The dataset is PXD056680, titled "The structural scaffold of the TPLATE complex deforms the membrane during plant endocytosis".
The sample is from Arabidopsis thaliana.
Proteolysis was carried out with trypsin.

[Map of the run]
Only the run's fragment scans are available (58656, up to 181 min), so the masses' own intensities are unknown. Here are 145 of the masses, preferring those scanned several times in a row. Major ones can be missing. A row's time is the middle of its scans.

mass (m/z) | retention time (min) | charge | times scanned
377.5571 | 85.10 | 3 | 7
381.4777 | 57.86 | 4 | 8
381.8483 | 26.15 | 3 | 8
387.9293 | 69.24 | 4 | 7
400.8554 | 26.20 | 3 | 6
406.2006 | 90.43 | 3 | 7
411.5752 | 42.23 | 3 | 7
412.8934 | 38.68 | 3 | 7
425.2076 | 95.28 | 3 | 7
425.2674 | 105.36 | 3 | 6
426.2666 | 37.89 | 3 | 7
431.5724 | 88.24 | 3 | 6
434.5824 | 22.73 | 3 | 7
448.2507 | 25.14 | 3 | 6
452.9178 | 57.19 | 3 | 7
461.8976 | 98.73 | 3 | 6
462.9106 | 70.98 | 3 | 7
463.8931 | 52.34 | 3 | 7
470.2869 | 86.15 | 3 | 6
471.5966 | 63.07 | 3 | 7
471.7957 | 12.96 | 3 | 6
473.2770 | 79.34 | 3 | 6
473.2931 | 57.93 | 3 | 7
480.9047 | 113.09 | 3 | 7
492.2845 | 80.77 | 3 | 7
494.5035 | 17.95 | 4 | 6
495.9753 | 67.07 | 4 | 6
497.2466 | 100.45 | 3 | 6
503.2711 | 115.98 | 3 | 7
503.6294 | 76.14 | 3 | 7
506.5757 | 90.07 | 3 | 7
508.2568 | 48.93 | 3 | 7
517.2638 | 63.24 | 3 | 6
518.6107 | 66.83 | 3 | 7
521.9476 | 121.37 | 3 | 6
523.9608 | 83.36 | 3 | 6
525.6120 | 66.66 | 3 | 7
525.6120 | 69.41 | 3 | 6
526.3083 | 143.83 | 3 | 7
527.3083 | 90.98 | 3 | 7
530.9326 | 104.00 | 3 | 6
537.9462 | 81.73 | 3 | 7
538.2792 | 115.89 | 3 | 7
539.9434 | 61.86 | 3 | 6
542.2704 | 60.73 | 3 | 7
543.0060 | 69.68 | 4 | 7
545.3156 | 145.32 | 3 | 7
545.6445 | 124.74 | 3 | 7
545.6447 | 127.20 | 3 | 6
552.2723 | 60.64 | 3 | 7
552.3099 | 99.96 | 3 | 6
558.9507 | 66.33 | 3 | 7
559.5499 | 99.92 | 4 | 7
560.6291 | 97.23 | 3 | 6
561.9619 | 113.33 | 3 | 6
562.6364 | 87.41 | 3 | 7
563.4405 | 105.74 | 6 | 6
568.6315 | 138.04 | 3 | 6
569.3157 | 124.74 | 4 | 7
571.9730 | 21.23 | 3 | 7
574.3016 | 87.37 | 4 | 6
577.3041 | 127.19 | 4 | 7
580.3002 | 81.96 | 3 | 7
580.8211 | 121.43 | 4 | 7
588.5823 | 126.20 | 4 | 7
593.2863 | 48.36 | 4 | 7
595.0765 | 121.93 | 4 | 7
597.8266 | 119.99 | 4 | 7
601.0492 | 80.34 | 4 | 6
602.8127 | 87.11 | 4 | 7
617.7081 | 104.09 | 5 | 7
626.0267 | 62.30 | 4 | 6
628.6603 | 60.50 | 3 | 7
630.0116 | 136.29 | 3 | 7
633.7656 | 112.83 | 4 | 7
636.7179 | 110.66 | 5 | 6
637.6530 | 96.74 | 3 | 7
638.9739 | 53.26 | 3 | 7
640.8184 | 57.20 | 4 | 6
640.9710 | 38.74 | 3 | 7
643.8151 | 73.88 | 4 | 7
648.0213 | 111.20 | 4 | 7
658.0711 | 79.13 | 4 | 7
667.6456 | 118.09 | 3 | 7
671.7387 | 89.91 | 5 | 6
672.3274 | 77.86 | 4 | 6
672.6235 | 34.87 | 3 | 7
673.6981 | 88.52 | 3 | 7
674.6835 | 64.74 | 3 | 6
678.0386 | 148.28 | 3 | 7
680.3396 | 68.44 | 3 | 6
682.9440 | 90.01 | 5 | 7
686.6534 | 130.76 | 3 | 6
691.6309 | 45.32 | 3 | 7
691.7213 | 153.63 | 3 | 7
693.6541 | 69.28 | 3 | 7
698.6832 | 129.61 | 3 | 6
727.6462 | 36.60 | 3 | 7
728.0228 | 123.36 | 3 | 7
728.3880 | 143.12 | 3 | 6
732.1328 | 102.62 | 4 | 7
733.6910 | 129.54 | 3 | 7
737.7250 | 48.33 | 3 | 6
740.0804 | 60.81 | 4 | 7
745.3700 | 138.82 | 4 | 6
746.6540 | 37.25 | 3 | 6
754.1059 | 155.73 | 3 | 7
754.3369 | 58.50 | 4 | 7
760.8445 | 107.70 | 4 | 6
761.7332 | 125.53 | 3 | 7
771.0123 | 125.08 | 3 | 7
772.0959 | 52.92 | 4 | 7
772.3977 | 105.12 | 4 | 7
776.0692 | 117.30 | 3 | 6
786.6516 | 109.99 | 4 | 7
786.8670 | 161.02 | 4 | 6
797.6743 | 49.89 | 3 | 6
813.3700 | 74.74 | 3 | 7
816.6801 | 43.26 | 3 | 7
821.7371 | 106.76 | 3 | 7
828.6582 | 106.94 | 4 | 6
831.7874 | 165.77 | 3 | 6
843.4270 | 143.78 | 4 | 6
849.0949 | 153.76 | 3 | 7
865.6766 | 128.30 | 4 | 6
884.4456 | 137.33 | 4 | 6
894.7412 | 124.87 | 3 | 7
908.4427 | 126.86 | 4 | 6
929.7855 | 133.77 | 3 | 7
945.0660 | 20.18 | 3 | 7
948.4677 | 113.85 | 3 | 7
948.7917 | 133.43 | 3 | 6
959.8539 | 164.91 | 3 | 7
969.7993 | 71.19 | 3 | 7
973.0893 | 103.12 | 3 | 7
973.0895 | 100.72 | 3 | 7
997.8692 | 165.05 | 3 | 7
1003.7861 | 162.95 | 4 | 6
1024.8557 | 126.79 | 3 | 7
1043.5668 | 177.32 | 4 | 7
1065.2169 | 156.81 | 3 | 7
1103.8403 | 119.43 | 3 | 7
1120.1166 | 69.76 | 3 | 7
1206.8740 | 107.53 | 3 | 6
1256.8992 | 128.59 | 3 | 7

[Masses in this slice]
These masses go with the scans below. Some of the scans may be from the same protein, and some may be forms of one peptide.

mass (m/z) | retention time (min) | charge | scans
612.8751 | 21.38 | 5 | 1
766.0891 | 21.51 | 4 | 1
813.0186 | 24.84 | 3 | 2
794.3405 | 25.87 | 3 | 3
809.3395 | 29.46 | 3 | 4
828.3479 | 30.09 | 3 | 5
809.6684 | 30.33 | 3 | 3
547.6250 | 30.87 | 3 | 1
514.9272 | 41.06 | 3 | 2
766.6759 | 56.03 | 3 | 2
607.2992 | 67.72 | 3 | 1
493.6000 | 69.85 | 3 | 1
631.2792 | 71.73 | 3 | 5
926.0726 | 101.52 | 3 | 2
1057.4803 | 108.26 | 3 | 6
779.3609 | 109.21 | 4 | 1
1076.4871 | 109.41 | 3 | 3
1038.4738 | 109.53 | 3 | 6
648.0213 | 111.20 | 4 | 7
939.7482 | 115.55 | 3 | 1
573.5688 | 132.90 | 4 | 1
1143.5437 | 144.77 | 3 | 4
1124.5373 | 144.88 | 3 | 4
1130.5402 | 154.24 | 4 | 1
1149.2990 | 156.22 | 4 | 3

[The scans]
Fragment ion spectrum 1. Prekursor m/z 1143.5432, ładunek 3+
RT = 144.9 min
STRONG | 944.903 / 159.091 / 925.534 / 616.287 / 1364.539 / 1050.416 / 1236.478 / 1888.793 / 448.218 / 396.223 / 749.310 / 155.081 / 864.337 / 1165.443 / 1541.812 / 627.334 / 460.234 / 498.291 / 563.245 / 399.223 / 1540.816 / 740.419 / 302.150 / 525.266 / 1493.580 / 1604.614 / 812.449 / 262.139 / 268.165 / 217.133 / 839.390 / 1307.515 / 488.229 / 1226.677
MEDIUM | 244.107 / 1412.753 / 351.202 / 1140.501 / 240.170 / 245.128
Leading candidate: GKPTSLVELPFGWQPGIQEGAADWDE[Carbamidomethyl]DWDK (85%) or anything else (15%)
Assigned peaks:
m/z 944.903: y16²⁺
m/z 159.091: imm. W
m/z 925.534: b9
m/z 616.287: int. PFGWQ
m/z 1364.539: y11
m/z 1050.416: y7
m/z 1236.478: y9
m/z 1888.793: y16
m/z 448.218: y3
m/z 396.223: int. QPGI
m/z 749.310: y5
m/z 155.081: int. PG
m/z 864.337: y6
m/z 1165.443: y8
m/z 1541.812: b14 M+1
m/z 627.334: int. PTSLVE
m/z 498.291: int. PTSLV
m/z 563.245: y4
m/z 399.223: int. PTSL
m/z 1540.816: b14
m/z 302.150: int. PFG
m/z 525.266: int. PGIQE
m/z 1493.580: y12
m/z 1604.614: y13-NH3
m/z 812.449: b8
m/z 262.139: y2
m/z 268.165: int. PGI
m/z 217.133: int. PF-CO
m/z 1307.515: y10
m/z 488.229: int. PFGW
m/z 1226.677: b12
m/z 244.107: int. GW
m/z 1412.753: b13
m/z 245.128: int. PF

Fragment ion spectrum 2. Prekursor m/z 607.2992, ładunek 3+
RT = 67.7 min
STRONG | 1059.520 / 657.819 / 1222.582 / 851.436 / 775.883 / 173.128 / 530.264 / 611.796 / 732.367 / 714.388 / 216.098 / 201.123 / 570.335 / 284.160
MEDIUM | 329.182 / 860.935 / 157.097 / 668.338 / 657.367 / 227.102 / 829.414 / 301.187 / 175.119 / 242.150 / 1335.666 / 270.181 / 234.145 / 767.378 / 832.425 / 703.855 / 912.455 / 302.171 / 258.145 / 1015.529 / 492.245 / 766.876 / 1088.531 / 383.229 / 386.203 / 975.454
Leading candidate: VPNGDIFEASRAGDVDR picked at isotope +2 (65%) or anything else (35%)
Assigned peaks:
m/z 657.819: b13²⁺
m/z 1222.582: y11
m/z 611.796: y11²⁺
m/z 668.338: y12²⁺
m/z 175.119: y1
m/z 1335.666: y12

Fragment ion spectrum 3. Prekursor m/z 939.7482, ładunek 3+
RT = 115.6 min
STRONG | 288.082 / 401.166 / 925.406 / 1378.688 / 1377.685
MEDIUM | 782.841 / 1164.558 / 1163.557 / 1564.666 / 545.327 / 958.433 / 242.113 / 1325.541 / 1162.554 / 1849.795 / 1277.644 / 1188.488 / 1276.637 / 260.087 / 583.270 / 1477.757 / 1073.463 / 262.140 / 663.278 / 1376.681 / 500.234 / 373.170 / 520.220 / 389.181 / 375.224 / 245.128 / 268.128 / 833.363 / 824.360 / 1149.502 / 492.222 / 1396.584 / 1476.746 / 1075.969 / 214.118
Leading candidate: [Carbamidomethyl]-SPFMFDSVPSTPAAHDDFSNNSFSR (65%) or anything else (35%)
Assigned peaks:
m/z 925.406: y17²⁺
m/z 782.841: y14²⁺
m/z 1564.666: y14
m/z 958.433: y8
m/z 242.113: b2
m/z 1325.541: y11
m/z 1849.795: y17
m/z 1188.488: y10
m/z 1073.463: y9
m/z 663.278: y11²⁺
m/z 520.220: b4
m/z 389.181: b3
m/z 833.363: y15²⁺
m/z 824.360: y15-H2O²⁺
m/z 1149.502: y21²⁺
m/z 492.222: int. PAAHD
m/z 1396.584: y12
m/z 1075.969: y20²⁺
m/z 214.118: a2

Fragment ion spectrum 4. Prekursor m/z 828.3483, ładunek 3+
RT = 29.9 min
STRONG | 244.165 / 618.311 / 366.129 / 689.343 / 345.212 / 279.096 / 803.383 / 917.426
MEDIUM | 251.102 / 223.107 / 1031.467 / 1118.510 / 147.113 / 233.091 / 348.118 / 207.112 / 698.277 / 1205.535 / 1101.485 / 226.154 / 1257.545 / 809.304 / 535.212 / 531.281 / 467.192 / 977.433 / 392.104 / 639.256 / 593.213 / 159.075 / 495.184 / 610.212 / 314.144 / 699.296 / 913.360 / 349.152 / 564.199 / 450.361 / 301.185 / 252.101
Leading candidate: YDSFNAQSYDSSSNNNASE[Carbamidomethyl]TPK (90%)
Assigned peaks:
m/z 244.165: y2
m/z 618.311: y5
m/z 366.129: b3
m/z 689.343: y6
m/z 345.212: y3
m/z 279.096: b2
m/z 803.383: y7
m/z 917.426: y8
m/z 251.102: a2
m/z 1031.467: y9
m/z 1118.510: y10
m/z 147.113: y1
m/z 348.118: b3-H2O
m/z 698.277: b6
m/z 1205.535: y11
m/z 1101.485: y10-NH3
m/z 226.154: y2-H2O
m/z 809.304: b7-NH3
m/z 531.281: y4
m/z 159.075: int. AS
m/z 495.184: b4-H2O
m/z 610.212: b5-NH3
m/z 314.144: int. NAQ
m/z 913.360: b8
m/z 349.152: int. SFN

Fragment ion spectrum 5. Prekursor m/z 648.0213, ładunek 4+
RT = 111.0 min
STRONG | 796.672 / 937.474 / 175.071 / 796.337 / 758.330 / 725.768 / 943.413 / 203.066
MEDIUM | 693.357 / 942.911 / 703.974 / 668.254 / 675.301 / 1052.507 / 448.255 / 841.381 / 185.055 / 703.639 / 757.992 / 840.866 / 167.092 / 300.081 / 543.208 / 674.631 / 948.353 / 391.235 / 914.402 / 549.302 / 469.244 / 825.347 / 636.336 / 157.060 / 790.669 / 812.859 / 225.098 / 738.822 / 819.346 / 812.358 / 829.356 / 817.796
Leading candidate: DSDYSHGFGFDDH[Carbamidomethyl]DPFGSTGPFK (60%) or DSDYSHGFGFD[Carbamidomethyl]DHDPFGSTGPFK (5%) or DSDYSHGFGFDD[Carbamidomethyl]HDPFGSTGPFK (5%) or anything else (30%)
Assigned peaks (first sequence):
m/z 796.672: y21³⁺ M+1
m/z 937.474: y9
m/z 175.071: a2
m/z 796.337: y21³⁺
m/z 758.330: y20³⁺ M+1
m/z 943.413: y17²⁺ M+1
m/z 203.066: b2
m/z 693.357: y7
m/z 942.911: y17²⁺
m/z 703.974: y19³⁺ M+1
m/z 1052.507: y10
m/z 448.255: y4
m/z 185.055: b2-H2O
m/z 703.639: y19³⁺
m/z 757.992: y20³⁺
m/z 840.866: y15²⁺
m/z 300.081: b3-H2O
m/z 674.631: y18³⁺
m/z 948.353: b9-H2O
m/z 391.235: y3
m/z 914.402: y16²⁺
m/z 549.302: y5
m/z 469.244: y9²⁺
m/z 825.347: y22³⁺
m/z 636.336: y6
m/z 812.859: y14²⁺ M+1
m/z 225.098: int. SH
m/z 738.822: y13²⁺
m/z 812.358: y14²⁺
m/z 817.796: b14-H2O²⁺

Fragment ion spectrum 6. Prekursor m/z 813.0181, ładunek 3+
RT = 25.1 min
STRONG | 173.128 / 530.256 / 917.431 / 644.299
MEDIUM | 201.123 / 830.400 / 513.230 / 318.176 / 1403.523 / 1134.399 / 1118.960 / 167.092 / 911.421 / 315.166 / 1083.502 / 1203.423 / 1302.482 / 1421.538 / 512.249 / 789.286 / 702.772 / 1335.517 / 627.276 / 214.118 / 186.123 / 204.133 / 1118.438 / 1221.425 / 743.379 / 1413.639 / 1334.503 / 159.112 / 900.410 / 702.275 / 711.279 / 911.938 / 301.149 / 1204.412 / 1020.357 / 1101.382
Leading candidate: TVNYDSH[Carbamidomethyl]DETDSVSSVNPDNGK (50%) or TVNYDSHDE[Carbamidomethyl]TDSVSSVNPDNGK (15%) or TVNYDSHD[Carbamidomethyl]ETDSVSSVNPDNGK (5%) or TVNYD[Carbamidomethyl]SHDETDSVSSVNPDNGK (5%) or anything else (25%)
Assigned peaks (first sequence):
m/z 173.128: a2
m/z 530.256: y5
m/z 917.431: y9
m/z 644.299: y6
m/z 201.123: b2
m/z 830.400: y8
m/z 513.230: y5-NH3
m/z 318.176: y3
m/z 1403.523: b12-H2O
m/z 1118.960: y20²⁺
m/z 315.166: b3
m/z 1421.538: b12
m/z 512.249: y5-H2O
m/z 702.772: b12-H2O²⁺ M+1
m/z 1335.517: b11 M+1
m/z 627.276: y6-NH3
m/z 214.118: int. VN
m/z 186.123: y2-H2O
m/z 204.133: y2
m/z 1118.438: b9
m/z 1334.503: b11
m/z 900.410: y9-NH3
m/z 702.275: b12-H2O²⁺
m/z 711.279: b12²⁺
m/z 301.149: y3-NH3

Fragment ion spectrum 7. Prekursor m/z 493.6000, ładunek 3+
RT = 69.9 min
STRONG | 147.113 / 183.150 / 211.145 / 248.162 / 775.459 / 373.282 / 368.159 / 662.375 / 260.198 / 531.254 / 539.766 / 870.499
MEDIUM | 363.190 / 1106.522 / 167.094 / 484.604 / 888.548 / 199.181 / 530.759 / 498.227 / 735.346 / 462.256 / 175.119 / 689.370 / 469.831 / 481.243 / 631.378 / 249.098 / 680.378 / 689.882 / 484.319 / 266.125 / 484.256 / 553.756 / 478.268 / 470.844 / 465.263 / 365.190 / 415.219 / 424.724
Leading candidate: TEHIQS[Dehydrated]GLEELIK (80%) or TEHIQSGLEE[Dehydrated]LIK (5%) or anything else (15%)
Assigned peaks (first sequence):
m/z 147.113: y1
m/z 373.282: y3
m/z 368.159: b3
m/z 260.198: y2
m/z 870.499: y8
m/z 1106.522: b10
m/z 735.346: b7
m/z 689.370: y12²⁺
m/z 481.243: b4
m/z 631.378: y5
m/z 680.378: y12-H2O²⁺
m/z 484.319: y4-H2O
m/z 553.756: b10²⁺
m/z 424.724: b8²⁺

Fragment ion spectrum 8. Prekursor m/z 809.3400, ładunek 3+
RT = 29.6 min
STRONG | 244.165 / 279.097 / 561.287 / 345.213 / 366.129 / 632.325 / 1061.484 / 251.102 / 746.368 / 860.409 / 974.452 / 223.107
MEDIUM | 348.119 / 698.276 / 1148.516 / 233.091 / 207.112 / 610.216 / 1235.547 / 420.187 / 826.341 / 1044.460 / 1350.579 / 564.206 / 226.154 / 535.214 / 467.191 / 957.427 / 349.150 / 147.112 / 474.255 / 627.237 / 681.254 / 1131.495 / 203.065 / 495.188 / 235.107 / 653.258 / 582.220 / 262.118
Against scan 4, this peptide measures about 57.02 Da lighter. Recurring here: that scan's b2, b3, b6, y1, y2 and y3. Moved by the same mass: scan 4's y4 to 474.255, y5 to 561.287, y6 to 632.325, y7 to 746.368, y8 to 860.409.
Leading candidate: YDSFNAQSYDSSSNNNASETPK (99%)
Assigned peaks:
m/z 244.165: y2
m/z 279.097: b2
m/z 561.287: y5
m/z 345.213: y3
m/z 366.129: b3
m/z 632.325: y6
m/z 1061.484: y10
m/z 251.102: a2
m/z 746.368: y7
m/z 860.409: y8
m/z 974.452: y9
m/z 348.119: b3-H2O
m/z 698.276: b6
m/z 1148.516: y11
m/z 207.112: int. SF-CO
m/z 610.216: b5-NH3
m/z 1235.547: y12
m/z 420.187: int. SFNA
m/z 826.341: b7
m/z 1044.460: y10-NH3
m/z 1350.579: y13
m/z 226.154: y2-H2O
m/z 349.150: int. SFN
m/z 147.112: y1
m/z 474.255: y4
m/z 627.237: b5
m/z 681.254: b6-NH3
m/z 1131.495: y11-NH3
m/z 203.065: int. DS
m/z 495.188: b4-H2O
m/z 235.107: int. SF
m/z 262.118: int. FN

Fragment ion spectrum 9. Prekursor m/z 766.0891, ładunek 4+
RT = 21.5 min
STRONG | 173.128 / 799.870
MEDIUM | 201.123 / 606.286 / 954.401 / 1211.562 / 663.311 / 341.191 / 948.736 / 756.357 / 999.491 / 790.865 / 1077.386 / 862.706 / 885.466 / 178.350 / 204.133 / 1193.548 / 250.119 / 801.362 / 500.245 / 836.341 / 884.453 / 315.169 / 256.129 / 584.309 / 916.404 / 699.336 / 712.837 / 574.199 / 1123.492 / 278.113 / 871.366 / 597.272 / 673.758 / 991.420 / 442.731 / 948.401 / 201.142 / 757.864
Leading candidate: TVNYDSHDETDSVSSVNPDN[Deamidated]GKDKDHGK (90%)
Assigned peaks:
m/z 173.128: a2
m/z 799.870: y15²⁺
m/z 201.123: b2
m/z 606.286: y11²⁺
m/z 954.401: y26³⁺
m/z 1211.562: y11
m/z 663.311: y12²⁺
m/z 341.191: y3
m/z 756.357: y14²⁺
m/z 999.491: y9
m/z 790.865: y15-H2O²⁺
m/z 204.133: y2
m/z 1193.548: y11-H2O
m/z 250.119: int. NY-CO
m/z 500.245: y9²⁺
m/z 884.453: y8
m/z 315.169: b3
m/z 584.309: y5
m/z 916.404: y25³⁺
m/z 699.336: y6
m/z 712.837: y13²⁺
m/z 278.113: int. NY
m/z 597.272: y11-H2O²⁺
m/z 673.758: b12-H2O²⁺
m/z 442.731: y8²⁺

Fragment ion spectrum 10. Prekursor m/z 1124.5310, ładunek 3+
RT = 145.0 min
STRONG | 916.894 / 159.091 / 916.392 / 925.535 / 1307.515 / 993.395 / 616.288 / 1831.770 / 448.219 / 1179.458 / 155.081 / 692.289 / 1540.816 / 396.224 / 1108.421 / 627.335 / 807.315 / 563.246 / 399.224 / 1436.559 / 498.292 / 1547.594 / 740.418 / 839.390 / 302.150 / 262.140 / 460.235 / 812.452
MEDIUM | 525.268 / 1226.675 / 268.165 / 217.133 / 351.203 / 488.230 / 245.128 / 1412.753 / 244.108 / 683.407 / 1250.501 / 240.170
Compared with scan 1, the neutral mass is about 57.04 Da lighter. The peaks in common include that scan's b8, b9, b12, b13, b14, y2, y3 and y4. Moved by the same mass: that scan's y5 to 692.289, y6 to 807.315, y7 to 993.395, y8 to 1108.421, y9 to 1179.458.
Leading candidate: GKPTSLVELPFGWQPGIQEGAADWDEDWDK (99%)
Assigned peaks:
m/z 916.894: y16²⁺ M+1
m/z 159.091: imm. W
m/z 916.392: y16²⁺
m/z 925.535: b9
m/z 1307.515: y11
m/z 993.395: y7
m/z 616.288: int. PFGWQ
m/z 1831.770: y16
m/z 448.219: y3
m/z 1179.458: y9
m/z 155.081: int. PG
m/z 692.289: y5
m/z 1540.816: b14
m/z 396.224: int. QPGI
m/z 1108.421: y8
m/z 627.335: int. PTSLVE
m/z 807.315: y6
m/z 563.246: y4
m/z 399.224: int. PTSL
m/z 1436.559: y12
m/z 498.292: int. PTSLV
m/z 1547.594: y13-NH3
m/z 302.150: int. PFG
m/z 262.140: y2
m/z 812.452: b8
m/z 525.268: int. PGIQE
m/z 1226.675: b12
m/z 268.165: int. PGI
m/z 217.133: int. PF-CO
m/z 488.230: int. PFGW
m/z 245.128: int. PF
m/z 1412.753: b13
m/z 244.108: int. GW
m/z 683.407: b7
m/z 1250.501: y10

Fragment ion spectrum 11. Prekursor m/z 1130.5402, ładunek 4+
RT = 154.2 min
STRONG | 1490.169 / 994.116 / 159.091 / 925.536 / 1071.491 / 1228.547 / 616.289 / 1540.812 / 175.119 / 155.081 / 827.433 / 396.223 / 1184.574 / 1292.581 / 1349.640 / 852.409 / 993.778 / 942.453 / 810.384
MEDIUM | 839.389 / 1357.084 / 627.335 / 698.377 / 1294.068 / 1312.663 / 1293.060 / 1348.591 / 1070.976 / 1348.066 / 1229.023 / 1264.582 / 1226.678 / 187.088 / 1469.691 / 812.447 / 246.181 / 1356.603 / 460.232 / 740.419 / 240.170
Leading candidate: GKPTSLVELPFGWQPGIQEGAADWD[Dehydrated]EDWDKLEDEGFTFVK (10%) or GKPTSLVELPFGWQPGIQEGAADWDED[Dehydrated]WDKLEDEGFTFVK (10%) or GKPTSLVELPFGWQPGIQEGAADWDEDWD[Dehydrated]KLEDEGFTFVK (10%) or GKPTSLVELPFGWQPGIQEGAADWDE[Dehydrated]DWDKLEDEGFTFVK (5%) or anything else (65%)
Assigned peaks (first sequence):
m/z 1490.169: y26²⁺
m/z 994.116: y26³⁺ M+1
m/z 159.091: imm. W
m/z 925.536: b9
m/z 1071.491: y9
m/z 616.289: int. PFGWQ
m/z 1540.812: b14
m/z 155.081: int. PG
m/z 827.433: y7
m/z 396.223: int. QPGI
m/z 1184.574: y10
m/z 1292.581: y22²⁺
m/z 993.778: y26³⁺
m/z 942.453: y8
m/z 627.335: int. PTSLVE
m/z 698.377: y6
m/z 1312.663: y11
m/z 1070.976: y17²⁺
m/z 1348.066: y23-NH3²⁺
m/z 1226.678: b12
m/z 812.447: b8
m/z 246.181: y2
m/z 1356.603: y23²⁺

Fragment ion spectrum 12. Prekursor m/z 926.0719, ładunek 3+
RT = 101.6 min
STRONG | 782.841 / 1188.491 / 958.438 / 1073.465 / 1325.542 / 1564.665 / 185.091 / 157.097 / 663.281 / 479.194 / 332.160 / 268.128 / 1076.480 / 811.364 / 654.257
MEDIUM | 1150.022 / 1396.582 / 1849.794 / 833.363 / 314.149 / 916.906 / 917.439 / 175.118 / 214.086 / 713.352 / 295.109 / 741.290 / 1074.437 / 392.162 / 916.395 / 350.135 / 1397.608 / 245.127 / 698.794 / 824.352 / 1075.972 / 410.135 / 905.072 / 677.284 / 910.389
Leading candidate: SPFM[Oxidation]FDSVPSTPAAHDDFSNNSFSR (99%)
Assigned peaks:
m/z 782.841: y14²⁺
m/z 1188.491: y10
m/z 958.438: y8
m/z 1073.465: y9
m/z 1325.542: y11
m/z 1564.665: y14
m/z 185.091: b2
m/z 157.097: a2
m/z 663.281: y11²⁺
m/z 479.194: b4
m/z 332.160: b3
m/z 1076.480: y20²⁺ M+1
m/z 811.364: y7
m/z 654.257: int. PFM[Oxidation]FD
m/z 1396.582: y12
m/z 1849.794: y17
m/z 833.363: y15²⁺
m/z 314.149: b3-H2O
m/z 175.118: y1
m/z 295.109: int. FM[Oxidation]
m/z 741.290: b6
m/z 392.162: int. PFM[Oxidation]
m/z 916.395: y17-H2O²⁺
m/z 350.135: int. FDS
m/z 245.127: y2-NH3
m/z 698.794: y12²⁺
m/z 824.352: y15-H2O²⁺
m/z 1075.972: y20²⁺
m/z 410.135: int. M[Oxidation]FD

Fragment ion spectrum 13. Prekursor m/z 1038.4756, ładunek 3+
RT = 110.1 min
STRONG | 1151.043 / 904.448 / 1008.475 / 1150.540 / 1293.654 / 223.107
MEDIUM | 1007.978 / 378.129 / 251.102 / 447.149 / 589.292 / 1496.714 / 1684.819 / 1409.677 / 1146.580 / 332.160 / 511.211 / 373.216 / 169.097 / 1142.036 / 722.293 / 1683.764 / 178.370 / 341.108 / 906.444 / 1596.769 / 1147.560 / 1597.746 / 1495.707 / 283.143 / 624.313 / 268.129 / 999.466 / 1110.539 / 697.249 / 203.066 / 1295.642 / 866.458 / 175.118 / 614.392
Leading candidate: SYFDDSVPSTPAYSTSDFGGKPFASETPR (90%)
Assigned peaks:
m/z 1151.043: y22²⁺ M+1
m/z 904.448: y8
m/z 1008.475: y19²⁺ M+1
m/z 1150.540: y22²⁺
m/z 1293.654: y12
m/z 223.107: a2
m/z 1007.978: y19²⁺
m/z 378.129: int. FDD
m/z 251.102: b2
m/z 589.292: y5
m/z 1496.714: y14 M+1
m/z 1146.580: y11
m/z 332.160: int. PAY
m/z 373.216: y3
m/z 169.097: int. PA
m/z 1142.036: y22-NH3²⁺
m/z 1596.769: y15
m/z 1495.707: y14
m/z 999.466: y19-NH3²⁺
m/z 697.249: b6-H2O
m/z 203.066: int. DS
m/z 175.118: y1

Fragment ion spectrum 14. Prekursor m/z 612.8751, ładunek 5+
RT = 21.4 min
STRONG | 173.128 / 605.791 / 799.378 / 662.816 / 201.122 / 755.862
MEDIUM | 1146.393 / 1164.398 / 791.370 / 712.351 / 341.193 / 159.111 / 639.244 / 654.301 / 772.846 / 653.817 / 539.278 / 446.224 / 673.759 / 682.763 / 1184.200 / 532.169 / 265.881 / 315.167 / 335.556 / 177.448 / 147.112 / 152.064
Against scan 9, this peptide measures about 0.99 Da lighter. The peaks in common include that scan's b2, b3 and y3. Shifted by that mass, divided by the ion's charge: scan 9's y11²⁺ to 605.791, y12²⁺ to 662.816, y13²⁺ to 712.351, y14²⁺ to 755.862, y15²⁺ to 799.378.
Leading candidate: TVNYDSHDETDSVSSVNPDNGKDKDHGK (90%)
Assigned peaks:
m/z 173.128: a2
m/z 605.791: y11²⁺
m/z 799.378: y15²⁺
m/z 662.816: y12²⁺
m/z 201.122: b2
m/z 755.862: y14²⁺
m/z 712.351: y13²⁺
m/z 341.193: y3
m/z 639.244: b11²⁺
m/z 654.301: y12-NH3²⁺
m/z 673.759: b12-H2O²⁺
m/z 682.763: b12²⁺
m/z 315.167: b3
m/z 147.112: y1

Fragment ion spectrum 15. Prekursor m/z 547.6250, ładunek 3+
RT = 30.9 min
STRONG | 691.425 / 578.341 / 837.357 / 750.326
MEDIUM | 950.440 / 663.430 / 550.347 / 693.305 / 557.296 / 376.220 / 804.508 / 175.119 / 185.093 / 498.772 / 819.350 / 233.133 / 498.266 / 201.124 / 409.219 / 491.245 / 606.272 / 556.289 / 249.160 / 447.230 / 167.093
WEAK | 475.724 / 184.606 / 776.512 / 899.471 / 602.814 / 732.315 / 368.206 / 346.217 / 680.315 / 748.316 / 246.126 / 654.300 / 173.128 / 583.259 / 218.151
Leading candidate: [Carbamidomethyl]-RGPPLIISGSDDGTAK (70%) or anything else (30%)
Assigned peaks:
m/z 691.425: b6
m/z 578.341: b5
m/z 837.357: y9
m/z 750.326: y8
m/z 950.440: y10
m/z 663.430: a6
m/z 550.347: a5
m/z 693.305: y7
m/z 376.220: y4
m/z 804.508: b7
m/z 819.350: y9-H2O
m/z 233.133: b4²⁺
m/z 201.124: y2-NH3
m/z 491.245: y5
m/z 606.272: y6
m/z 475.724: y10²⁺
m/z 184.606: b3²⁺
m/z 776.512: a7
m/z 732.315: y8-H2O
m/z 368.206: b3
m/z 346.217: b6²⁺
m/z 246.126: y5²⁺
m/z 218.151: y2

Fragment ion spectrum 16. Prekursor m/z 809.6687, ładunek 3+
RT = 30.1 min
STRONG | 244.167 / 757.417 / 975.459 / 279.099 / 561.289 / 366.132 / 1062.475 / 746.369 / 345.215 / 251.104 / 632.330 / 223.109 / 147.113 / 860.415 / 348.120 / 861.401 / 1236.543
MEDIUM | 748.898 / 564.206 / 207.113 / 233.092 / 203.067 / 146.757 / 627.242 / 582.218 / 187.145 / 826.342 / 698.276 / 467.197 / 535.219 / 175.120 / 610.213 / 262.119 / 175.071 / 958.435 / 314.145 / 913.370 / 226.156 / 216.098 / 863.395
Relative to scan 8, this peptide measures about 0.99 Da heavier. The peaks in common include scan 8's b6, b7, y1, y2, y3, y5, y6 and y7. Moved by the same mass: scan 8's y8 to 861.401, y9 to 975.459, y10 to 1062.475, y12 to 1236.543.
Leading candidate: YDSFNAQSYDSSSNN[Deamidated]NASETPK (50%) or YDSFNAQSYDSSSN[Deamidated]NNASETPK (45%)
Assigned peaks (first sequence):
m/z 244.167: y2
m/z 975.459: y9
m/z 279.099: b2
m/z 561.289: y5
m/z 366.132: b3
m/z 1062.475: y10
m/z 746.369: y7
m/z 345.215: y3
m/z 251.104: a2
m/z 632.330: y6
m/z 147.113: y1
m/z 348.120: b3-H2O
m/z 861.401: y8
m/z 1236.543: y12
m/z 203.067: int. DS
m/z 627.242: b5
m/z 826.342: b7
m/z 698.276: b6
m/z 610.213: b5-NH3
m/z 262.119: int. FN
m/z 175.071: int. SS
m/z 314.145: int. NAQ
m/z 913.370: b8
m/z 226.156: y2-H2O
m/z 216.098: int. QS

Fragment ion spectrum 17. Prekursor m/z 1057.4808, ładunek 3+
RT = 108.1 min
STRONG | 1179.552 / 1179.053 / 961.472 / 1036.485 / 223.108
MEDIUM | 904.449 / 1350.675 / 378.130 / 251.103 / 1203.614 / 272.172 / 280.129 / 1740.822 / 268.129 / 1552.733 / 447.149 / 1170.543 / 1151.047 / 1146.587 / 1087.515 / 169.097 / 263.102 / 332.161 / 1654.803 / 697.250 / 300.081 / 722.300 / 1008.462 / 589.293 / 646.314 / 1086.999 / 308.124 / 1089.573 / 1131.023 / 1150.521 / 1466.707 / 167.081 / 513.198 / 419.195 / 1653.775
Compared with scan 13, the neutral mass is about 57.02 Da heavier. Recurring here: scan 13's b2. Moved by the same mass: scan 13's y5 to 646.314, y8 to 961.472, y11 to 1203.614, y12 to 1350.675, y14 to 1552.733.
Leading candidate: SYFDDSVPSTPAYSTSDFGGKPFASE[Carbamidomethyl]TPR (65%) or anything else (35%)
Assigned peaks:
m/z 1179.552: y22²⁺ M+1
m/z 1179.053: y22²⁺
m/z 961.472: y8
m/z 1036.485: y19²⁺
m/z 223.108: a2
m/z 1350.675: y12
m/z 378.130: int. FDD
m/z 251.103: b2
m/z 1203.614: y11
m/z 272.172: y2
m/z 1740.822: y16
m/z 1552.733: y14
m/z 1170.543: y22-NH3²⁺
m/z 1146.587: y10
m/z 169.097: int. PA
m/z 263.102: int. FD
m/z 332.161: int. PAY
m/z 697.250: b6-H2O
m/z 646.314: y5
m/z 1086.999: y20²⁺
m/z 1089.573: y9
m/z 513.198: b4
m/z 1653.775: y15

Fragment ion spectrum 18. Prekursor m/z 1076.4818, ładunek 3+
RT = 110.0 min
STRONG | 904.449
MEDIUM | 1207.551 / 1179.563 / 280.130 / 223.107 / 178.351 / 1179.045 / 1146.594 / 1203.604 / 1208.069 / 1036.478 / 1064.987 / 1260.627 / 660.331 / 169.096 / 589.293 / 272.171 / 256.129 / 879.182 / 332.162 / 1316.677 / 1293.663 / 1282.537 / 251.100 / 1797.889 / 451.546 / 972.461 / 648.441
Leading candidate: SYFDDSVPSTPAYSTSDFGGK[Glutaryl]PFASETPR (40%) or anything else (60%)
Assigned peaks:
m/z 904.449: y8
m/z 1207.551: y22²⁺
m/z 223.107: a2
m/z 1146.594: y9
m/z 1203.604: y10
m/z 1064.987: y19²⁺
m/z 1260.627: y11
m/z 660.331: y6
m/z 169.096: int. PA
m/z 589.293: y5
m/z 272.171: y2
m/z 332.162: int. PAY
m/z 251.100: b2

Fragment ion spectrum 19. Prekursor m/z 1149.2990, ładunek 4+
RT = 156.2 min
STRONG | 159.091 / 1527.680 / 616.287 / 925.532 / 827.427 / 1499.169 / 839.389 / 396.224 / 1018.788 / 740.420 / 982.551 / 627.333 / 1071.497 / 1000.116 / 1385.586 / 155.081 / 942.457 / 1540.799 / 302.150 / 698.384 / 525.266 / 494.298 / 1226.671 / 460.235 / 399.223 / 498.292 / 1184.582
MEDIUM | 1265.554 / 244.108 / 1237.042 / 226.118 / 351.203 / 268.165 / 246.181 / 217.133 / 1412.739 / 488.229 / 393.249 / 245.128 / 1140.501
Leading candidate: unidentified

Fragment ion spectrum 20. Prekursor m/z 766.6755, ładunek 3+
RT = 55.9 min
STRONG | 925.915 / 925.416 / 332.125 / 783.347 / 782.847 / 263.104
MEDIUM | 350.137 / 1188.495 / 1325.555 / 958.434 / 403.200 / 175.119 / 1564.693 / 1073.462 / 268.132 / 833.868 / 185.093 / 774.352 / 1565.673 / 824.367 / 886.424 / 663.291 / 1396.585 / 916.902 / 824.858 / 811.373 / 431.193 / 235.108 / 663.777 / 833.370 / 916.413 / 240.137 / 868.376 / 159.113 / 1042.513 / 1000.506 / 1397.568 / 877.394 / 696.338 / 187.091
Compared with scan 12, the neutral mass is about 478.19 Da lighter. Recurring here: scan 12's y9, y10, y11, y11²⁺, y12, y14, y14²⁺ and y15²⁺. Moved by the same mass: that scan's b6 to 263.104 (b2 here).
Leading candidate: FDSVPSTPAAHDDFSNNSFSR (99%)
Assigned peaks:
m/z 925.915: y17²⁺ M+1
m/z 925.416: y17²⁺
m/z 332.125: b3-H2O
m/z 783.347: y14²⁺ M+1
m/z 782.847: y14²⁺
m/z 263.104: b2
m/z 350.137: b3
m/z 1188.495: y10
m/z 1325.555: y11
m/z 958.434: y8
m/z 175.119: y1
m/z 1564.693: y14
m/z 1073.462: y9
m/z 833.868: y15²⁺ M+1
m/z 185.093: int. PS
m/z 824.367: y15-H2O²⁺
m/z 663.291: y11²⁺
m/z 1396.585: y12
m/z 916.902: y17-NH3²⁺
m/z 824.858: y15-NH3²⁺
m/z 811.373: y7
m/z 431.193: b4-H2O
m/z 235.108: a2
m/z 833.370: y15²⁺
m/z 916.413: y17-H2O²⁺
m/z 240.137: int. PAA
m/z 868.376: y16-NH3²⁺

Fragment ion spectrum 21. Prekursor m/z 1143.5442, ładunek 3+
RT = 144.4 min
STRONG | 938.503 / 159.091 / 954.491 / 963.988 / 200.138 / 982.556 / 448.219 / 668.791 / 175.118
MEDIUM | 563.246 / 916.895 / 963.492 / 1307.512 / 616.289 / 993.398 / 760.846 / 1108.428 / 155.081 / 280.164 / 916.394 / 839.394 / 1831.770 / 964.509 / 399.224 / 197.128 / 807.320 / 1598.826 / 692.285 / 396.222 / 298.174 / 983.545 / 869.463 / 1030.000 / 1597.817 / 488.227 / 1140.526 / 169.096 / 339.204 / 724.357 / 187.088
Leading candidate: none found

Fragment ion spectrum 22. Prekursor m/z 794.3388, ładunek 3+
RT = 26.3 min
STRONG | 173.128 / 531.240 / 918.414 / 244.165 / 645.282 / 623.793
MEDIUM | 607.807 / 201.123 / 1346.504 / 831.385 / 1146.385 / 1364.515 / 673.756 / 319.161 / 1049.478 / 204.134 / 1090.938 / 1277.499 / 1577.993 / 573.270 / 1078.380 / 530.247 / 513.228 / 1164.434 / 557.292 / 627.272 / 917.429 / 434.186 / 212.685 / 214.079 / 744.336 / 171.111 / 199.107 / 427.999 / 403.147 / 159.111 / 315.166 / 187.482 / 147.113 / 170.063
Against scan 9, the neutral mass is about 680.33 Da lighter. Shared peaks include scan 9's b2, b3 and y2. Moved by the same mass: scan 9's y9 to 319.161 (y3 here), y11 to 531.240 (y5 here).
Leading candidate: TVNYDSHDETDSVSSVNPDN[Deamidated]GK (99%)
Assigned peaks:
m/z 173.128: a2
m/z 531.240: y5
m/z 918.414: y9
m/z 645.282: y6
m/z 201.123: b2
m/z 1346.504: b12-H2O
m/z 831.385: y8
m/z 1364.515: b12
m/z 673.756: b12-H2O²⁺
m/z 319.161: y3
m/z 204.134: y2
m/z 1090.938: y20²⁺
m/z 1277.499: b11
m/z 513.228: y5-H2O
m/z 627.272: y6-H2O
m/z 434.186: y4
m/z 315.166: b3
m/z 147.113: y1

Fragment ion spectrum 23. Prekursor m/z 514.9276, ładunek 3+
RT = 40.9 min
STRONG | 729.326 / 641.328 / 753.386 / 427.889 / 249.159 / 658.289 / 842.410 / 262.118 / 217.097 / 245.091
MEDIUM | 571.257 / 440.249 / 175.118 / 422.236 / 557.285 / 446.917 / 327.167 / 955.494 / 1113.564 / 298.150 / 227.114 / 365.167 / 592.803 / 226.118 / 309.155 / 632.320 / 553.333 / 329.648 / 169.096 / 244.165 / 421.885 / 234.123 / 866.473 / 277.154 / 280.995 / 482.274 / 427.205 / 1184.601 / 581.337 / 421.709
Leading candidate: FNPAGTLIASGSHDR (99%)
Assigned peaks:
m/z 729.326: y7
m/z 641.328: y13²⁺
m/z 427.889: y13³⁺
m/z 658.289: y6
m/z 842.410: y8
m/z 262.118: b2
m/z 245.091: b2-NH3
m/z 571.257: y5
m/z 440.249: int. PAGTL
m/z 175.118: y1
m/z 557.285: y11²⁺
m/z 327.167: int. PAGT
m/z 955.494: y9
m/z 1113.564: y11
m/z 365.167: y7²⁺
m/z 592.803: y12²⁺
m/z 226.118: int. PAG
m/z 632.320: y13-H2O²⁺
m/z 553.333: int. PAGTLI
m/z 329.648: y6²⁺
m/z 169.096: int. PA
m/z 234.123: a2
m/z 427.205: y3
m/z 1184.601: y12
m/z 421.709: y8²⁺

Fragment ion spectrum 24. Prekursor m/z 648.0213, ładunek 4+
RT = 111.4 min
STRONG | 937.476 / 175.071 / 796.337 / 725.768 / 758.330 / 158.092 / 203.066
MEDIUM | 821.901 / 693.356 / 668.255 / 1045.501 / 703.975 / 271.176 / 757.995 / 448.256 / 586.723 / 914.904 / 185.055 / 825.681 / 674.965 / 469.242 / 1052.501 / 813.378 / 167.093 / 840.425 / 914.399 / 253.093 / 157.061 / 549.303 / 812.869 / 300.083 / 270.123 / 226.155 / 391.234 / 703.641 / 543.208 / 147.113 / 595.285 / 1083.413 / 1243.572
Leading candidate: DSDYSH[Carbamidomethyl]GFGFDDHDPFGSTGPFK (65%) or anything else (35%)
Assigned peaks:
m/z 937.476: y9
m/z 175.071: a2
m/z 796.337: y21³⁺
m/z 758.330: y20³⁺ M+1
m/z 203.066: b2
m/z 693.356: y7
m/z 703.975: y19³⁺ M+1
m/z 757.995: y20³⁺
m/z 448.256: y4
m/z 914.904: y17²⁺ M+1
m/z 185.055: b2-H2O
m/z 469.242: y9²⁺
m/z 1052.501: y10
m/z 840.425: y8
m/z 914.399: y17²⁺
m/z 253.093: int. DH
m/z 549.303: y5
m/z 300.083: b3-H2O
m/z 391.234: y3
m/z 703.641: y19³⁺
m/z 147.113: y1
m/z 595.285: y11²⁺

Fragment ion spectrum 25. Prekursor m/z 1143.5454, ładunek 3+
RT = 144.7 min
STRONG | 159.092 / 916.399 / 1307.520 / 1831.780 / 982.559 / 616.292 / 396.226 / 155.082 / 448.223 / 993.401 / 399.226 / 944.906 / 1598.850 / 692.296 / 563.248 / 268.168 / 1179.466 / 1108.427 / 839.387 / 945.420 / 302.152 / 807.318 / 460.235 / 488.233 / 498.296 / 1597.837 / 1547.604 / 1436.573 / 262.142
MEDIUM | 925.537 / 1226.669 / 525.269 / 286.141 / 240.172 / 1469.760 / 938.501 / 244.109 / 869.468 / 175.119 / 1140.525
Same precursor as scan 1 and at about the same time. A modification may sit on another residue here, which would move the fragments between the two sites. The peaks in common include that scan's y2, y3 and y4.
Leading candidate: GKPTSLVE[Carbamidomethyl]LPFGWQPGIQEGAADWDEDWDK (50%) or GK[Carbamidomethyl]PTSLVELPFGWQPGIQEGAADWDEDWDK (15%) or anything else (35%)
Assigned peaks (first sequence):
m/z 159.092: imm. W
m/z 916.399: y16²⁺
m/z 1307.520: y11
m/z 1831.780: y16
m/z 982.559: b9
m/z 616.292: int. PFGWQ
m/z 396.226: int. QPGI
m/z 155.082: int. PG
m/z 448.223: y3
m/z 993.401: y7
m/z 399.226: int. LVE[Carbamidomethyl]
m/z 1598.850: b14 M+1
m/z 692.296: y5
m/z 563.248: y4
m/z 268.168: int. PGI
m/z 1179.466: y9
m/z 1108.427: y8
m/z 302.152: int. PFG
m/z 807.318: y6
m/z 488.233: int. PFGW
m/z 498.296: int. PTSLV
m/z 1597.837: b14
m/z 1547.604: y13-NH3
m/z 1436.573: y12
m/z 262.142: y2
m/z 1226.669: b11
m/z 525.269: int. PGIQE
m/z 286.141: int. VE[Carbamidomethyl]
m/z 1469.760: b13
m/z 244.109: int. GW
m/z 869.468: b8

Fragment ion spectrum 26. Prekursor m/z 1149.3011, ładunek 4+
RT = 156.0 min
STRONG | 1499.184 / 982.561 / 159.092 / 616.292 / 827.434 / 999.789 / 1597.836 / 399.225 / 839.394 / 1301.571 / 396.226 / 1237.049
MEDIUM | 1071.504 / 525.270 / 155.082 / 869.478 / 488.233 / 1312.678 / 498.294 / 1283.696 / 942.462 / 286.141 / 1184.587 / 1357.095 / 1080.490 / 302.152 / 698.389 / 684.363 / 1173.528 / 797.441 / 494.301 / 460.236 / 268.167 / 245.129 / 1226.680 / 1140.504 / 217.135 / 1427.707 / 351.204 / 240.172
Leading candidate: GKPTSLVE[Carbamidomethyl]LPFGWQPGIQEGAADWDEDWDKLEDEGFTFVK (25%) or GK[Carbamidomethyl]PTSLVELPFGWQPGIQEGAADWDEDWDKLEDEGFTFVK (5%) or anything else (70%)
Assigned peaks (first sequence):
m/z 1499.184: y26²⁺
m/z 982.561: b9
m/z 159.092: imm. W
m/z 616.292: int. PFGWQ
m/z 827.434: y7
m/z 999.789: y26³⁺
m/z 1597.836: b14
m/z 399.225: int. LVE[Carbamidomethyl]
m/z 1301.571: y22²⁺
m/z 396.226: int. QPGI
m/z 1237.049: y21²⁺
m/z 1071.504: y9
m/z 525.270: int. PGIQE
m/z 155.082: int. PG
m/z 869.478: b8
m/z 488.233: int. PFGW
m/z 1312.678: y11
m/z 498.294: int. PTSLV
m/z 1283.696: b12
m/z 942.462: y8
m/z 286.141: int. VE[Carbamidomethyl]
m/z 1184.587: y10
m/z 1357.095: y23-NH3²⁺
m/z 302.152: int. PFG
m/z 698.389: y6
m/z 684.363: int. PTSLVE[Carbamidomethyl]
m/z 494.301: y4
m/z 268.167: int. PGI
m/z 245.129: int. PF
m/z 1226.680: b11
m/z 217.135: int. PF-CO
m/z 1427.707: y12

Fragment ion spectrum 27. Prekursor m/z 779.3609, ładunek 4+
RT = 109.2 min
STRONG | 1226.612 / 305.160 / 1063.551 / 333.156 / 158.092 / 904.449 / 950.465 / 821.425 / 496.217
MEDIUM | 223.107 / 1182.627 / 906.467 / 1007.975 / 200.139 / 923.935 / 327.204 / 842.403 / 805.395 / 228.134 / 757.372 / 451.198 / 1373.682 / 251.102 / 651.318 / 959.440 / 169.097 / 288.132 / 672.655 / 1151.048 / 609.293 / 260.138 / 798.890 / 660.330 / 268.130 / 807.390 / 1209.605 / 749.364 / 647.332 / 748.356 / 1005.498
Leading candidate: SYFDDSVPSTPAYSTSDFGGKPFASETPR picked at isotope +1 (90%)
Assigned peaks:
m/z 158.092: y1-NH3
m/z 904.449: y8
m/z 950.465: y18-H2O²⁺
m/z 223.107: a2
m/z 1007.975: y19²⁺
m/z 923.935: y17²⁺
m/z 842.403: y16²⁺
m/z 251.102: b2
m/z 959.440: y18²⁺
m/z 798.890: y15²⁺
m/z 660.330: y6
m/z 807.390: y7
m/z 647.332: y12²⁺
m/z 748.356: y14²⁺

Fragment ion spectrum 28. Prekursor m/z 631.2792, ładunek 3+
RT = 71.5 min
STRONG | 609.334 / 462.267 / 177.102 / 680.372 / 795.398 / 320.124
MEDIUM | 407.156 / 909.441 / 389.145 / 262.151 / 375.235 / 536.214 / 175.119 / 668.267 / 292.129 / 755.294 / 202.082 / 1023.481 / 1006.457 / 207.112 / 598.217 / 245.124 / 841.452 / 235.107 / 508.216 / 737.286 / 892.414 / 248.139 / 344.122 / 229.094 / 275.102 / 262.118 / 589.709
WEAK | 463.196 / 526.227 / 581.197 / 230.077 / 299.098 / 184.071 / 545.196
Leading candidate: [Carbamidomethyl]-FDSFNSNNNDAFSLSR (70%) or anything else (30%)
Assigned peaks:
m/z 609.334: y5
m/z 462.267: y4
m/z 177.102: a1
m/z 680.372: y6
m/z 795.398: y7
m/z 320.124: b2
m/z 407.156: b3
m/z 909.441: y8
m/z 389.145: b3-H2O
m/z 262.151: y2
m/z 375.235: y3
m/z 536.214: b4-H2O
m/z 175.119: y1
m/z 668.267: b5
m/z 292.129: a2
m/z 755.294: b6
m/z 202.082: int. NS
m/z 1023.481: y9
m/z 1006.457: y9-NH3
m/z 207.112: int. SF-CO
m/z 245.124: y2-NH3
m/z 235.107: int. SF
m/z 737.286: b6-H2O
m/z 892.414: y8-NH3
m/z 344.122: int. NND
m/z 229.094: int. NN
m/z 262.118: int. FN
m/z 463.196: int. FNSN
m/z 230.077: int. ND
m/z 184.071: int. NS-H2O

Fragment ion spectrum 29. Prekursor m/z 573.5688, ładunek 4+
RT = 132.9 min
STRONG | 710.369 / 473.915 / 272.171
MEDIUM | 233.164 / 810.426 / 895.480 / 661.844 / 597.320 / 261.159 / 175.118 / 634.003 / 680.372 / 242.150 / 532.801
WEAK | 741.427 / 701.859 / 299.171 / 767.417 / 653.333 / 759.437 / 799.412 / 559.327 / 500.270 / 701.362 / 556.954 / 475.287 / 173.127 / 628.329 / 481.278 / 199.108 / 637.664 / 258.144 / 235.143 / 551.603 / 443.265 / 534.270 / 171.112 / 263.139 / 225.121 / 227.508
Leading candidate: FILQGISLPEEDRLPASLHR (99%)
Assigned peaks:
m/z 710.369: y12²⁺
m/z 473.915: y12³⁺
m/z 233.164: a2
m/z 810.426: y14²⁺
m/z 895.480: y16²⁺
m/z 661.844: y11²⁺
m/z 597.320: y10²⁺
m/z 261.159: b2
m/z 175.118: y1
m/z 242.150: int. LQ
m/z 532.801: y9²⁺
m/z 741.427: b7-H2O
m/z 701.859: y12-NH3²⁺
m/z 299.171: int. LQG
m/z 653.333: y11-NH3²⁺
m/z 759.437: b7
m/z 559.327: b5
m/z 701.362: y12-H2O²⁺
m/z 475.287: y8²⁺
m/z 258.144: int. GIS
m/z 171.112: int. GI

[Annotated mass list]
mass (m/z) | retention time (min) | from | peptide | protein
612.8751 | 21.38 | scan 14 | TVNYDSHDETDSVSSVNPDNGKDKDHGK | Calcium-binding EF hand family protein (A0A178WKM1)
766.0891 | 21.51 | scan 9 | TVNYDSHDETDSVSSVNPDN[Deamidated]GKDKDHGK | Calcium-binding EF hand family protein (A0A178WKM1)
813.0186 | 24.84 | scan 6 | TVNYDSH[Carbamidomethyl]DETDSVSSVNPDNGK (uncertain) | Calcium-binding EF hand family protein (A0A178WKM1), if the peptide is right
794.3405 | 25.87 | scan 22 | TVNYDSHDETDSVSSVNPDN[Deamidated]GK | Calcium-binding EF hand family protein (A0A178WKM1)
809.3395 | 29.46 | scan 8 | YDSFNAQSYDSSSNNNASETPK | Calcium-binding EF hand family protein (A0A178WKM1)
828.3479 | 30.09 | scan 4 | YDSFNAQSYDSSSNNNASE[Carbamidomethyl]TPK | Calcium-binding EF hand family protein (A0A178WKM1)
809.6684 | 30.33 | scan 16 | YDSFNAQSYDSSSNN[Deamidated]NASETPK (site uncertain) | Calcium-binding EF hand family protein (A0A178WKM1)
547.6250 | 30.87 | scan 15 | [Carbamidomethyl]-RGPPLIISGSDDGTAK (uncertain) | At2g43770 (O22826), if the peptide is right
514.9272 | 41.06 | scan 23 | FNPAGTLIASGSHDR | At2g43770 (O22826)
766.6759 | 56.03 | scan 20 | FDSVPSTPAAHDDFSNNSFSR | Calcium-binding EF hand family protein (A0A178WKM1)
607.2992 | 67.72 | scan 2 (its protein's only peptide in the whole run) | VPNGDIFEASRAGDVDR picked at isotope +2 (uncertain) | At2g04740, if the peptide is right (rests on one peptide)
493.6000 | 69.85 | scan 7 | TEHIQS[Dehydrated]GLEELIK (site uncertain) | Calcium-binding EF hand family protein (A0A178WKM1)
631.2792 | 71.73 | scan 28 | [Carbamidomethyl]-FDSFNSNNNDAFSLSR (uncertain) | Calcium-binding EF hand family protein (A0A178WKM1), if the peptide is right
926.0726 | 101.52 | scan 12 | SPFM[Oxidation]FDSVPSTPAAHDDFSNNSFSR | Calcium-binding EF hand family protein (A0A178WKM1)
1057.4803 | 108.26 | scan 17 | SYFDDSVPSTPAYSTSDFGGKPFASE[Carbamidomethyl]TPR (uncertain) | Calcium-binding EF hand family protein (A0A178WKM1), if the peptide is right
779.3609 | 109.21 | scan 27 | SYFDDSVPSTPAYSTSDFGGKPFASETPR picked at isotope +1 | Calcium-binding EF hand family protein (A0A178WKM1)
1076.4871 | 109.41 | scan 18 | SYFDDSVPSTPAYSTSDFGGK[Glutaryl]PFASETPR (only a guess) | Calcium-binding EF hand family protein (A0A178WKM1), if the peptide is right
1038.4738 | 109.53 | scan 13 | SYFDDSVPSTPAYSTSDFGGKPFASETPR | Calcium-binding EF hand family protein (A0A178WKM1)
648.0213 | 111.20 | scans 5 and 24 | DSDYSH[Carbamidomethyl]GFGFDDHDPFGSTGPFK (uncertain) | Calcium-binding EF hand family protein (A0A178WKM1), if the peptide is right
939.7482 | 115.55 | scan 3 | [Carbamidomethyl]-SPFMFDSVPSTPAAHDDFSNNSFSR (uncertain) | Calcium-binding EF hand family protein (A0A178WKM1), if the peptide is right
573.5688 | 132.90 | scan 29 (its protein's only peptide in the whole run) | FILQGISLPEEDRLPASLHR | At2g04740 (rests on one peptide)
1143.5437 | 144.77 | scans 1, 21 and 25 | GKPTSLVELPFGWQPGIQEGAADWDE[Carbamidomethyl]DWDK | Calcium-binding EF hand family protein (A0A178WKM1)
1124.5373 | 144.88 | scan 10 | GKPTSLVELPFGWQPGIQEGAADWDEDWDK | Calcium-binding EF hand family protein (A0A178WKM1)
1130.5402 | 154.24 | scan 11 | GKPTSLVELPFGWQPGIQEGAADWD[Dehydrated]EDWDKLEDEGFTFVK (only a guess) | Calcium-binding EF hand family protein (A0A178WKM1), if the peptide is right
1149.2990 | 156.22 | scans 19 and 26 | GKPTSLVE[Carbamidomethyl]LPFGWQPGIQEGAADWDEDWDKLEDEGFTFVK (only a guess) | Calcium-binding EF hand family protein (A0A178WKM1), if the peptide is right

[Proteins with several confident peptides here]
- Scans 1, 4, 7, 8, 9, 10, 12, 13, 14, 16, 20, 22 and 27: 8 peptides of Calcium-binding EF hand family protein (At1g21630, A0A178WKM1). These scans cover residues 716-728, 741-770, 891-918, 1041-1069, 1078-1102 and 1143-1164 of its 1218 residues. Scans 3, 5, 6, 11, 17, 18, 24, 25, 26 and 28 may belong here too.